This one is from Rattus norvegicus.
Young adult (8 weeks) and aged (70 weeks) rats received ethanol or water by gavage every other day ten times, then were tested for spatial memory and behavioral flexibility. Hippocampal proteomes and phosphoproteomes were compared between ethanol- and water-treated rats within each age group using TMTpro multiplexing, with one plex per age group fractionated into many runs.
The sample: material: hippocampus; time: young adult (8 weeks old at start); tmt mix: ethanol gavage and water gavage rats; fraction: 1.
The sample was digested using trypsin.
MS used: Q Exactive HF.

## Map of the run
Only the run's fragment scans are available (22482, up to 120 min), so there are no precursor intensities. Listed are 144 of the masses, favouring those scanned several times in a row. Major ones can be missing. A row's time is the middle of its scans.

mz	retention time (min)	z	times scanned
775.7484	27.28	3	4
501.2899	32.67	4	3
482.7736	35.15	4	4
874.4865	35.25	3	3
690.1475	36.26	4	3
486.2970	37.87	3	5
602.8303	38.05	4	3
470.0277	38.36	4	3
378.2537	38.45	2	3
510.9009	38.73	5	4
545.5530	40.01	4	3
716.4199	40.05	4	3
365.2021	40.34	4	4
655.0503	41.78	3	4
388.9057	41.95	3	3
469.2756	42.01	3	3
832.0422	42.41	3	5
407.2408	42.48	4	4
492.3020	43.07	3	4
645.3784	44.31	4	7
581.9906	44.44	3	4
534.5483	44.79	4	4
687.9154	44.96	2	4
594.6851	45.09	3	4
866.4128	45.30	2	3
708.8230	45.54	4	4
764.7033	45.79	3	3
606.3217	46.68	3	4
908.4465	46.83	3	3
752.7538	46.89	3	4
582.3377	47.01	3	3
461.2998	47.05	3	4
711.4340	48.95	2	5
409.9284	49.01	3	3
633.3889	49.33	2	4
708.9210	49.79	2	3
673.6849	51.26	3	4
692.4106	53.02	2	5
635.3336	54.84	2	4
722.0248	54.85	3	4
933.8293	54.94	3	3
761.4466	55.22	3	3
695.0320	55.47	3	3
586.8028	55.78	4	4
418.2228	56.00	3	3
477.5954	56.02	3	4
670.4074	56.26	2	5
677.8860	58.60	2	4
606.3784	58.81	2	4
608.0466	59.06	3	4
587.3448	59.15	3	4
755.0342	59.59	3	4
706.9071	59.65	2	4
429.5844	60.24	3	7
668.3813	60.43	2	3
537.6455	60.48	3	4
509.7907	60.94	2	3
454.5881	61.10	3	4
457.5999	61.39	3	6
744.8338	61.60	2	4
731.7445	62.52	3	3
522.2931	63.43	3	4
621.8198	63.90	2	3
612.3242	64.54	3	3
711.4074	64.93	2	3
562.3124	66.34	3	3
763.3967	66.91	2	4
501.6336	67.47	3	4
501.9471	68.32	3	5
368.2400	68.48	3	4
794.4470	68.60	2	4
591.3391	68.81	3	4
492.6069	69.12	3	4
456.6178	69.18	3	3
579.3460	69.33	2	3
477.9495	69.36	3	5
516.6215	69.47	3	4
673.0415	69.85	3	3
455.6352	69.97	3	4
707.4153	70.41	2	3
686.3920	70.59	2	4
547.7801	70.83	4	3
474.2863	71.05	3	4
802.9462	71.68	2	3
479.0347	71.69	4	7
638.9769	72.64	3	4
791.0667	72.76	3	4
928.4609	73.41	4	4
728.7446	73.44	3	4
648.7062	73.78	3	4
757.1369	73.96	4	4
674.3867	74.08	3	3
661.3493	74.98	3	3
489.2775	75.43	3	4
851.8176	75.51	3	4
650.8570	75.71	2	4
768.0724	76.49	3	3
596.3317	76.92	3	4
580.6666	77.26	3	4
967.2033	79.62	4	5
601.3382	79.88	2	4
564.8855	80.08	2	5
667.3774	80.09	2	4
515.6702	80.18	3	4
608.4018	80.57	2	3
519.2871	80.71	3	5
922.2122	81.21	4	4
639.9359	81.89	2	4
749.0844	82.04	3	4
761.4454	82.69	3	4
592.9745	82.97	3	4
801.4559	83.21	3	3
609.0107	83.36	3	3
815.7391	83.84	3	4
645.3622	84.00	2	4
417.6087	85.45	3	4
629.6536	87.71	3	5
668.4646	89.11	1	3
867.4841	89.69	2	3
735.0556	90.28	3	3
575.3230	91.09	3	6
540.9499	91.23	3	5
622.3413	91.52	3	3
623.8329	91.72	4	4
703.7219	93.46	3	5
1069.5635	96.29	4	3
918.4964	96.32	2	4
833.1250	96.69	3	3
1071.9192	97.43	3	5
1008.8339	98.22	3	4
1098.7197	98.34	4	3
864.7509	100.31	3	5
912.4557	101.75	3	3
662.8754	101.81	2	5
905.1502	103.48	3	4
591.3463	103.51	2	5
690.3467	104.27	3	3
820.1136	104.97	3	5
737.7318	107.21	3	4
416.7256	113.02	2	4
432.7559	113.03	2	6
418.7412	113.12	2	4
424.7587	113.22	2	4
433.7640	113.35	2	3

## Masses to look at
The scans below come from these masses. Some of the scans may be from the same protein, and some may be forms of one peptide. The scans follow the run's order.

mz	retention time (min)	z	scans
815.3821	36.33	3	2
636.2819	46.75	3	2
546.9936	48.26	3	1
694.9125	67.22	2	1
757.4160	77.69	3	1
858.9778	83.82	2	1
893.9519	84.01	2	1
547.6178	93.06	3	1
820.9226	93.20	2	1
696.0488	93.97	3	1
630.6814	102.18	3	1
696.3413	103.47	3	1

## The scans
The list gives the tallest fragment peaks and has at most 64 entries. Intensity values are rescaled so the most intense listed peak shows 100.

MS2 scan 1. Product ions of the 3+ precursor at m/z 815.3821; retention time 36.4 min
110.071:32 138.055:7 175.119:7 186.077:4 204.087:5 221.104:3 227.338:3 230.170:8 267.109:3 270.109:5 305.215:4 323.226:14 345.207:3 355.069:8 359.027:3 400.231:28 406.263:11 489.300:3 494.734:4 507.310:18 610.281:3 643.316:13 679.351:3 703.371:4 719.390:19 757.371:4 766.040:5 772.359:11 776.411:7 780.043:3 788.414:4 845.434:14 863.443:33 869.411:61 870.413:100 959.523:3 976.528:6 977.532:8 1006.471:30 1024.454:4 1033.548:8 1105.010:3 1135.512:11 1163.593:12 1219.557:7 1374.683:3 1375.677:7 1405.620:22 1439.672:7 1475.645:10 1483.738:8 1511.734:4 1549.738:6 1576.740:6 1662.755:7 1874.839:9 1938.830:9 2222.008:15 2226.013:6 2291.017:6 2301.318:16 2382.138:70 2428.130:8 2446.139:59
Ranked matches:
- [TMTpro]-TTPDGSIGEM[Oxidation]EHPENEPAGR - high, 99%
Protein: a variant or close relative of Protocadherin 1 (Pcdh1, A0A8I5XVV3)
Fragment assignments: 175.119 is y1, 400.231 is y4, 643.316 is y6, 772.359 is y7, 869.411 is y8, 1006.471 is y9, 1135.512 is y10, 406.263 is b1, 507.310 is b2, 719.390 is b4, 776.411 is b5, 863.443 is b6, 976.528 is b7, 1033.548 is b8, 494.734 is y9-H2O²⁺, 489.300 is b2-H2O, 845.434 is b6-H2O, 1511.734 is b12-CH4SO, 270.109 is int. PDG, 110.071 is Imm-H, 305.215 is tag ion

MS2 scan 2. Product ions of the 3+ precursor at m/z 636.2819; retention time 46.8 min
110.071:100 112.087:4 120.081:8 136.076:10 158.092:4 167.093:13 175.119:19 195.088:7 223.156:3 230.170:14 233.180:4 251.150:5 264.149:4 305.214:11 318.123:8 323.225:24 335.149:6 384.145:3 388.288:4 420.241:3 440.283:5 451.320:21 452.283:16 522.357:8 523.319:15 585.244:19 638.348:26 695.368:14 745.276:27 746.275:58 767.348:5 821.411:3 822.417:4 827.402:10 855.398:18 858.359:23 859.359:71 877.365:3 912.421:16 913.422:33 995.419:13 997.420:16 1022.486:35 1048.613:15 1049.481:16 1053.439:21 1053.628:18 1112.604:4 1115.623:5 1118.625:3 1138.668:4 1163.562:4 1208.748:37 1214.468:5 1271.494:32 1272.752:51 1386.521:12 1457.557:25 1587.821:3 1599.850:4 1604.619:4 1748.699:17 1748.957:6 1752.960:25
Ranked matches:
- [TMTpro]-FADGC[Carbamidomethyl]GHLC[Carbamidomethyl]SYC[Carbamidomethyl]R - high, 99%
Protein: Regulating synaptic membrane exocytosis protein 1 (Rims1, Q9JIR4)
Fragment assignments: 175.119 is y1, 335.149 is y2, 585.244 is y4, 745.276 is y5, 858.359 is y6, 995.419 is y7, 452.283 is b1, 523.319 is b2, 638.348 is b3, 695.368 is b4, 855.398 is b5, 912.421 is b6, 1049.481 is b7, 158.092 is y1-NH3, 318.123 is y2-NH3, 827.402 is a5, 110.071 is Imm-H, 112.087 is Imm-R-NH3, 120.081 is Imm-F, 136.076 is Imm-Y, 305.214 is tag ion

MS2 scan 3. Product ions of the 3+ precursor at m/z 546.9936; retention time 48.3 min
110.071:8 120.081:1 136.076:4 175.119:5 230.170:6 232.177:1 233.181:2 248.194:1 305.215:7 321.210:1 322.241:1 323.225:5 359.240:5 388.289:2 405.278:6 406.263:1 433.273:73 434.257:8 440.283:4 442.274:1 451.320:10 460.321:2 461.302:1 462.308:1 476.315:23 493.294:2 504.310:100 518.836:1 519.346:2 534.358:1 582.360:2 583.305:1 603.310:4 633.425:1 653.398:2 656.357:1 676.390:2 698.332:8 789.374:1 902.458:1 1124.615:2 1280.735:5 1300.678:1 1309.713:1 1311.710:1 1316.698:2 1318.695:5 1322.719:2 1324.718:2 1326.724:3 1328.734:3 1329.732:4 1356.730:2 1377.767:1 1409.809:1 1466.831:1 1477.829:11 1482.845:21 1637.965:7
Ranked matches:
- [TMTpro]-K[TMTpro]IADEDALR - fairly high, 90%
Protein: E3 ubiquitin-protein ligase BRE1B (Rnf40, Q8CJB9)
Fragment assignments: 175.119 is y1, 359.240 is y3, 603.310 is y5, 789.374 is y7, 902.458 is y8, 518.836 is b4²⁺, 1280.735 is b6, 676.390 is b7²⁺, 305.215 is tag ion

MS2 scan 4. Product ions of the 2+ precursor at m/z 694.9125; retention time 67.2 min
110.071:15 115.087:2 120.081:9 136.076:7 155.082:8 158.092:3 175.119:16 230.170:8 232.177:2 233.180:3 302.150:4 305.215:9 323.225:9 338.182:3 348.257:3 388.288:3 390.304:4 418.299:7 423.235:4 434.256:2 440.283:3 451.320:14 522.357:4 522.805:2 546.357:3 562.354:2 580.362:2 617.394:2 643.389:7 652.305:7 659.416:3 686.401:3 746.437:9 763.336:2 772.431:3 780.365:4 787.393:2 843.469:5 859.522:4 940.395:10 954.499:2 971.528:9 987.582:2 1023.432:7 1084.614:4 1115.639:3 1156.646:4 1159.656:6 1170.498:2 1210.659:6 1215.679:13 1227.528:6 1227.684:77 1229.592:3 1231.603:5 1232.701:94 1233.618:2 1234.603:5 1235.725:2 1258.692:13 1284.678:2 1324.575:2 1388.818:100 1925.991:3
Ranked matches:
- [TMTpro]-LQAELQGAVR - fairly high, 90%
Protein: E3 ubiquitin-protein ligase BRE1B (Rnf40, Q8CJB9)
Fragment assignments: 175.119 is y1, 643.389 is y6, 772.431 is y7, 843.469 is y8, 971.528 is y9, 418.299 is b1, 546.357 is b2, 617.394 is b3, 746.437 is b4, 859.522 is b5, 987.582 is b6, 1115.639 is b8, 158.092 is y1-NH3, 954.499 is y9-NH3, 390.304 is a1, 686.401 is precursor-NH3²⁺, 1388.818 is precursor, 305.215 is tag ion

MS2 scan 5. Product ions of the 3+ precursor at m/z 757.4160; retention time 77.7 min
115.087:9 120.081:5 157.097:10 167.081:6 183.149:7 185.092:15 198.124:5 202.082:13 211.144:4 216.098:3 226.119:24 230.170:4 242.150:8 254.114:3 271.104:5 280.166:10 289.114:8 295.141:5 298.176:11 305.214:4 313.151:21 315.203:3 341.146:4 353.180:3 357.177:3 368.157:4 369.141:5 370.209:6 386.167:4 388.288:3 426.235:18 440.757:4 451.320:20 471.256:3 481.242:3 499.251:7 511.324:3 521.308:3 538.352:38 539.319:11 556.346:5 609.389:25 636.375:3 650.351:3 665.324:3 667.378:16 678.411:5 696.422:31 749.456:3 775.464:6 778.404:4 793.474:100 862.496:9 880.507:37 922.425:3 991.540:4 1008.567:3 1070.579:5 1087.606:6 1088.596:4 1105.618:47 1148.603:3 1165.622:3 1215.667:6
Ranked matches:
- SNSPLPSIQLQPQSPSASK[TMTpro] - high, 99%
Protein: Protocadherin 1 (Pcdh1, A0A8I5XVV3)
Fragment assignments: 451.320 is y1, 538.352 is y2, 609.389 is y3, 696.422 is y4, 793.474 is y5, 880.507 is y6, 440.757 is y6²⁺, 1008.567 is y7, 1105.618 is y8, 202.082 is b2, 289.114 is b3, 386.167 is b4, 499.251 is b5, 1165.622 is b11, 678.411 is y4-H2O, 775.464 is y5-H2O, 862.496 is y6-H2O, 991.540 is y7-NH3, 1087.606 is y8-H2O, 1088.596 is y8-NH3, 1215.667 is y9-H2O, 271.104 is b3-H2O, 368.157 is b4-H2O, 369.141 is b4-NH3, 481.242 is b5-H2O, 665.324 is b7-H2O, 778.404 is b8-H2O, 1148.603 is b11-NH3, 471.256 is a5, 157.097 is int. SP-CO, 167.081 is int. SP-H2O, 183.149 is int. PL-CO, 185.092 is int. SP, 198.124 is int. QP-CO, 211.144 is int. PL, 216.098 is int. QS, 226.119 is int. QP, 242.150 is int. IQ, 280.166 is int. SPL-H2O, 295.141 is int. PQS-H2O, 298.176 is int. SPL, 313.151 is int. PQS, 370.209 is int. QLQ, 426.235 is int. PSIQ, 539.319 is int. PSIQL, 636.375 is int. PLPSIQ, 667.378 is int. PSIQLQ, 305.214 is tag ion

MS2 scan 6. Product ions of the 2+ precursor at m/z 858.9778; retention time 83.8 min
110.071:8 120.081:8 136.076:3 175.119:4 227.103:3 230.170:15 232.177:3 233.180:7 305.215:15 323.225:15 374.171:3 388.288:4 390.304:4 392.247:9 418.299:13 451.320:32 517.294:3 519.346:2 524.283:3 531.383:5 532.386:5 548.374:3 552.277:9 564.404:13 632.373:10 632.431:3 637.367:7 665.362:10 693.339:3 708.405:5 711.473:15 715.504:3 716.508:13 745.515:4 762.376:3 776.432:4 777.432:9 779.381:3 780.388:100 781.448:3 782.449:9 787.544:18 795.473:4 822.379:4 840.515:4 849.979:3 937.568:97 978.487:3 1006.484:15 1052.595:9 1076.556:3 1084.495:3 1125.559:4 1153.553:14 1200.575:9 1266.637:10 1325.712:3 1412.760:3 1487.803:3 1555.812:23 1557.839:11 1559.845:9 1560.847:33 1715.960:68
Ranked matches:
- [TMTpro]-SC[Carbamidomethyl]LDPEFLK[TMTpro] - high, 99%
Protein: Rho guanine nucleotide exchange factor 17 (Arhgef17, A0A0G2JXT9)
Fragment assignments: 451.320 is y1, 564.404 is y2, 711.473 is y3, 840.515 is y4, 937.568 is y5, 1052.595 is y6, 1325.712 is y8, 392.247 is b1, 552.277 is b2, 665.362 is b3, 780.388 is b4, 1006.484 is b6, 1153.553 is b7, 1266.637 is b8, 762.376 is b4-H2O, 524.283 is a2, 637.367 is a3, 978.487 is a6, 1125.559 is a7, 849.979 is precursor-H2O²⁺, 227.103 is int. PE, 374.171 is int. PEF, 120.081 is Imm-F, 305.215 is tag ion

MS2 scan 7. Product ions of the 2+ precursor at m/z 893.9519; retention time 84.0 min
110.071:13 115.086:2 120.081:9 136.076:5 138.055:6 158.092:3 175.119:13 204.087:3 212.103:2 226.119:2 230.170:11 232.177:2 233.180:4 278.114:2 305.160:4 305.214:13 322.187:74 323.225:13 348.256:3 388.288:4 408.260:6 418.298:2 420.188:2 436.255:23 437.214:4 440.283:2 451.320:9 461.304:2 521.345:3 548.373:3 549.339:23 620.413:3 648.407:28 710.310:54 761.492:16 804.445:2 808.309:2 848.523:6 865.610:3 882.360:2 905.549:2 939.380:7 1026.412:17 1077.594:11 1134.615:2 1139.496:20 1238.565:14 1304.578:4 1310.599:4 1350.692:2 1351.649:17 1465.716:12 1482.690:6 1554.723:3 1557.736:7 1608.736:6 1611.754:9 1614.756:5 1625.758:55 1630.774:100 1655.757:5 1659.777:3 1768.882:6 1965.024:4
Ranked matches:
- [TMTpro]-MLVISGGDGSEDFR - high, 99%
Protein: Rho guanine nucleotide exchange factor 17 (Arhgef17, A0A0G2JXT9)
Fragment assignments: 175.119 is y1, 322.187 is y2, 437.214 is y3, 710.310 is y6, 882.360 is y8, 939.380 is y9, 1026.412 is y10, 1139.496 is y11, 1238.565 is y12, 1351.649 is y13, 436.255 is b1, 549.339 is b2, 648.407 is b3, 761.492 is b4, 848.523 is b5, 905.549 is b6, 1077.594 is b8, 1134.615 is b9, 1350.692 is b11, 1465.716 is b12, 158.092 is y1-NH3, 305.160 is y2-NH3, 420.188 is y3-NH3, 808.309 is y7-NH3, 408.260 is a1, 521.345 is a2, 620.413 is a3, 120.081 is Imm-F, 305.214 is tag ion

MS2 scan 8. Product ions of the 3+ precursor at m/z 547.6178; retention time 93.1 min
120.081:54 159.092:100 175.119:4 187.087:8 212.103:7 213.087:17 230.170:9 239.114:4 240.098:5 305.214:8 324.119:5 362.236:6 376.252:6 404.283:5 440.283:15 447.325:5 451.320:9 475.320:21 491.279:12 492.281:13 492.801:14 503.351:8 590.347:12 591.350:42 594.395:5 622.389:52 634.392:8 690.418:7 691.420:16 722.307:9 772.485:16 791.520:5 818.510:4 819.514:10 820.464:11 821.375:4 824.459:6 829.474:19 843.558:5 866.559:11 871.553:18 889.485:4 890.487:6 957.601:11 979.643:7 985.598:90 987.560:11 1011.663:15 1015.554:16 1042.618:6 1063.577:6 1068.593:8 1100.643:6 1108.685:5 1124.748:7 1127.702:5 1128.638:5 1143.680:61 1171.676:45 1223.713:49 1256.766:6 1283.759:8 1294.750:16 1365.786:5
Ranked matches:
- [TMTpro]-VVMWVC[Carbamidomethyl]NLC[Carbamidomethyl]R - high, 98%
Protein: Regulating synaptic membrane exocytosis protein 1 (Rims1, Q9JIR4)
Fragment assignments: 175.119 is y1, 722.307 is y5, 821.375 is y6, 404.283 is b1, 503.351 is b2, 634.392 is b3, 820.464 is b4, 159.092 is Imm-W, 305.214 is tag ion

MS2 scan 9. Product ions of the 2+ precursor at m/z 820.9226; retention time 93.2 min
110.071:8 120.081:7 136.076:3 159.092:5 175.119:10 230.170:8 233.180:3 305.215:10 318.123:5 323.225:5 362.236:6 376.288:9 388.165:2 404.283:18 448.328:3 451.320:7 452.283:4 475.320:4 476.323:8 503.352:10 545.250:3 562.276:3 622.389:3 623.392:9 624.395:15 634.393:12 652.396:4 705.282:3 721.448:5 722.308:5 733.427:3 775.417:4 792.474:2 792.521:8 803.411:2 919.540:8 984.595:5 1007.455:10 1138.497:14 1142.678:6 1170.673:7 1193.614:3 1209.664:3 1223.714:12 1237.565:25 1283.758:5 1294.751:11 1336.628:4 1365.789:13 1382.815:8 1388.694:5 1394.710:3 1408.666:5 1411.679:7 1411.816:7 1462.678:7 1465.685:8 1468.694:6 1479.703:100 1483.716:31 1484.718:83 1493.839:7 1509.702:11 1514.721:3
Same neutral mass as scan 8, in a different charge state and at about the same time. Shared peaks include scan 8's b1, b2, b3, y1 and y5.
Ranked matches:
- [TMTpro]-VVMWVC[Carbamidomethyl]NLC[Carbamidomethyl]R - high, 99%
Protein: Regulating synaptic membrane exocytosis protein 1 (Rims1, Q9JIR4)
Fragment assignments: 175.119 is y1, 562.276 is y4, 722.308 is y5, 1007.455 is y7, 1138.497 is y8, 1237.565 is y9, 404.283 is b1, 503.352 is b2, 634.393 is b3, 919.540 is b5, 1193.614 is b7, 318.123 is y2-NH3, 545.250 is y4-NH3, 705.282 is y5-NH3, 376.288 is a1, 388.165 is int. C[Carbamidomethyl]NL, 159.092 is Imm-W, 305.215 is tag ion

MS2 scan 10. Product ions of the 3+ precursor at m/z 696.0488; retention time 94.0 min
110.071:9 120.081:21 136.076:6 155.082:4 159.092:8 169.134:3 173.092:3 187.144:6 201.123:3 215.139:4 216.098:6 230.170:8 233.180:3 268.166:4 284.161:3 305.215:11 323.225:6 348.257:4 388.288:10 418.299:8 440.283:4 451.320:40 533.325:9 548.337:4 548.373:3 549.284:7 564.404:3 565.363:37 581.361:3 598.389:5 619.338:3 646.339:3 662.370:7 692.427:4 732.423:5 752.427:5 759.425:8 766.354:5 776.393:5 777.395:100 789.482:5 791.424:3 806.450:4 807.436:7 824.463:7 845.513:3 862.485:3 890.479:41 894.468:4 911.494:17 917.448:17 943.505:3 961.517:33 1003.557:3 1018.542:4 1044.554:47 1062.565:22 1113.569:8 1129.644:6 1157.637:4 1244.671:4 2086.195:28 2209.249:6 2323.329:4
Ranked matches:
- [TMTpro]-LDEDLATLSQMNK[TMTpro] - high, 99%
Protein: Rho guanine nucleotide exchange factor 17 (Arhgef17, A0A0G2JXT9)
Fragment assignments: 451.320 is y1, 565.363 is y2, 824.463 is y4, 911.494 is y5, 418.299 is b1, 533.325 is b2, 662.370 is b3, 777.395 is b4, 890.479 is b5, 961.517 is b6, 1062.565 is b7, 548.337 is y2-NH3, 806.450 is y4-H2O, 807.436 is y4-NH3, 894.468 is y5-NH3, 943.505 is b6-H2O, 1044.554 is b7-H2O, 1157.637 is b8-H2O, 1244.671 is b9-H2O, 862.485 is a5, 155.082 is int. AT-H2O, 173.092 is int. AT, 187.144 is int. TL-CO, 201.123 is int. LS, 215.139 is int. TL, 216.098 is int. SQ, 305.215 is tag ion

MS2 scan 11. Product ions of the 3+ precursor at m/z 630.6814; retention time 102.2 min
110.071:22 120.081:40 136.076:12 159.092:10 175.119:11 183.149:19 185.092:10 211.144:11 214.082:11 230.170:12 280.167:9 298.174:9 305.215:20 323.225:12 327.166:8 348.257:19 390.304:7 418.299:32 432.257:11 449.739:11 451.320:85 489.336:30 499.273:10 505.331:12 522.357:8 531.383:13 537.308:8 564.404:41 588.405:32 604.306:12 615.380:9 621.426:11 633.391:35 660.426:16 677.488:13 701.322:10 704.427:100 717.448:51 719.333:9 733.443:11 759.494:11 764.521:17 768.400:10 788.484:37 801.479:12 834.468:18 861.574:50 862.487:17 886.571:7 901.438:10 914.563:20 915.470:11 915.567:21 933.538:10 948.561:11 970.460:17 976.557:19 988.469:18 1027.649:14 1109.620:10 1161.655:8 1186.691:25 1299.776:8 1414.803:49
Ranked matches:
- [TMTpro]-SLLDELFEVDHIR - fairly high, 85%
Protein: Sterol O-acyltransferase 1 (Soat1, O70536)
Fragment assignments: 175.119 is y1, 768.400 is y6, 915.470 is y7, 505.331 is b2, 733.443 is b4, 862.487 is b5, 110.071 is Imm-H, 120.081 is Imm-F, 305.215 is tag ion

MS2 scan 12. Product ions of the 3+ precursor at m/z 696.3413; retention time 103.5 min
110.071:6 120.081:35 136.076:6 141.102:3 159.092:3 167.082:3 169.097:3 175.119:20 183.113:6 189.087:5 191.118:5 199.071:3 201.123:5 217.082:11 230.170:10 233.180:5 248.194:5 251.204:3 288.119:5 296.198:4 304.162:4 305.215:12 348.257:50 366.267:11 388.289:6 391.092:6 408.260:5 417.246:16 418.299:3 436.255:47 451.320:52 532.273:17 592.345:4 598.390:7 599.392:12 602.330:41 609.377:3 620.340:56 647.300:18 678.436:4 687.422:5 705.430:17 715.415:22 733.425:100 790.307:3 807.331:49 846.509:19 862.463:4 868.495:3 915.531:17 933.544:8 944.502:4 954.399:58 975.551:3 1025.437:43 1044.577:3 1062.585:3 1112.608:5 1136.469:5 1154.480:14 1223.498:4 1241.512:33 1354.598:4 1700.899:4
Ranked matches:
- [TMTpro]-MPSLLSEAFC[Carbamidomethyl]DDLER - high, 99%
Protein: Apoptosis-associated tyrosine kinase (Aatk, A0ABK0M0C0)
Fragment assignments: 175.119 is y1, 304.162 is y2, 417.246 is y3, 532.273 is y4, 647.300 is y5, 807.331 is y6, 954.399 is y7, 1025.437 is y8, 1154.480 is y9, 1241.512 is y10, 1354.598 is y11, 436.255 is b1, 620.340 is b3, 733.425 is b4, 846.509 is b5, 933.544 is b6, 1062.585 is b7, 790.307 is y6-NH3, 1136.469 is y9-H2O, 1223.498 is y10-H2O, 602.330 is b3-H2O, 715.415 is b4-H2O, 915.531 is b6-H2O, 1044.577 is b7-H2O, 408.260 is a1, 592.345 is a3, 705.430 is a4, 183.113 is int. SL-H2O, 189.087 is int. SE-CO, 199.071 is int. SE-H2O, 201.123 is int. SL, 217.082 is int. SE, 288.119 is int. SEA, 391.092 is int. C[Carbamidomethyl]DD, 120.081 is Imm-F, 305.215 is tag ion

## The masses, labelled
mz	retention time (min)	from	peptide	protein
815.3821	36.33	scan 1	[TMTpro]-TTPDGSIGEM[Oxidation]EHPENEPAGR	a variant or close relative of Pcdh1
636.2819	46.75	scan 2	[TMTpro]-FADGC[Carbamidomethyl]GHLC[Carbamidomethyl]SYC[Carbamidomethyl]R	Rims1
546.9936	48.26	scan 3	[TMTpro]-K[TMTpro]IADEDALR	Rnf40
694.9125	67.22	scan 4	[TMTpro]-LQAELQGAVR	Rnf40
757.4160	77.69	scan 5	SNSPLPSIQLQPQSPSASK[TMTpro]	Pcdh1
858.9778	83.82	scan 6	[TMTpro]-SC[Carbamidomethyl]LDPEFLK[TMTpro]	Arhgef17
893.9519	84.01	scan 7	[TMTpro]-MLVISGGDGSEDFR	Arhgef17
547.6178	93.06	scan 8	[TMTpro]-VVMWVC[Carbamidomethyl]NLC[Carbamidomethyl]R	Rims1
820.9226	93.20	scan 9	[TMTpro]-VVMWVC[Carbamidomethyl]NLC[Carbamidomethyl]R	Rims1
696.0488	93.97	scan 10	[TMTpro]-LDEDLATLSQMNK[TMTpro]	Arhgef17
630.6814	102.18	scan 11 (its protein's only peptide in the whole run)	[TMTpro]-SLLDELFEVDHIR	Soat1 (rests on one peptide)
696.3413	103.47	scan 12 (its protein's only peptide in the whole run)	[TMTpro]-MPSLLSEAFC[Carbamidomethyl]DDLER	Aatk (rests on one peptide)

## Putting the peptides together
- Scans 1 and 5: 2 peptides of Protocadherin 1 (Pcdh1, A0A8I5XVV3) or of its close relatives.
- Scans 2, 8 and 9: 2 peptides of Regulating synaptic membrane exocytosis protein 1 (Rims1, Q9JIR4). These scans cover residues 147-159 and 180-189 of its 1615 residues.
- Scans 3 and 4: 2 peptides of E3 ubiquitin-protein ligase BRE1B (Rnf40, Q8CJB9). These scans cover residues 357-366 and 721-729 of its 1002 residues.
- Scans 6, 7 and 10: 3 peptides of Rho guanine nucleotide exchange factor 17 (Arhgef17, A0A0G2JXT9). These scans cover residues 1374-1386, 1472-1480 and 2018-2031 of its 2057 residues.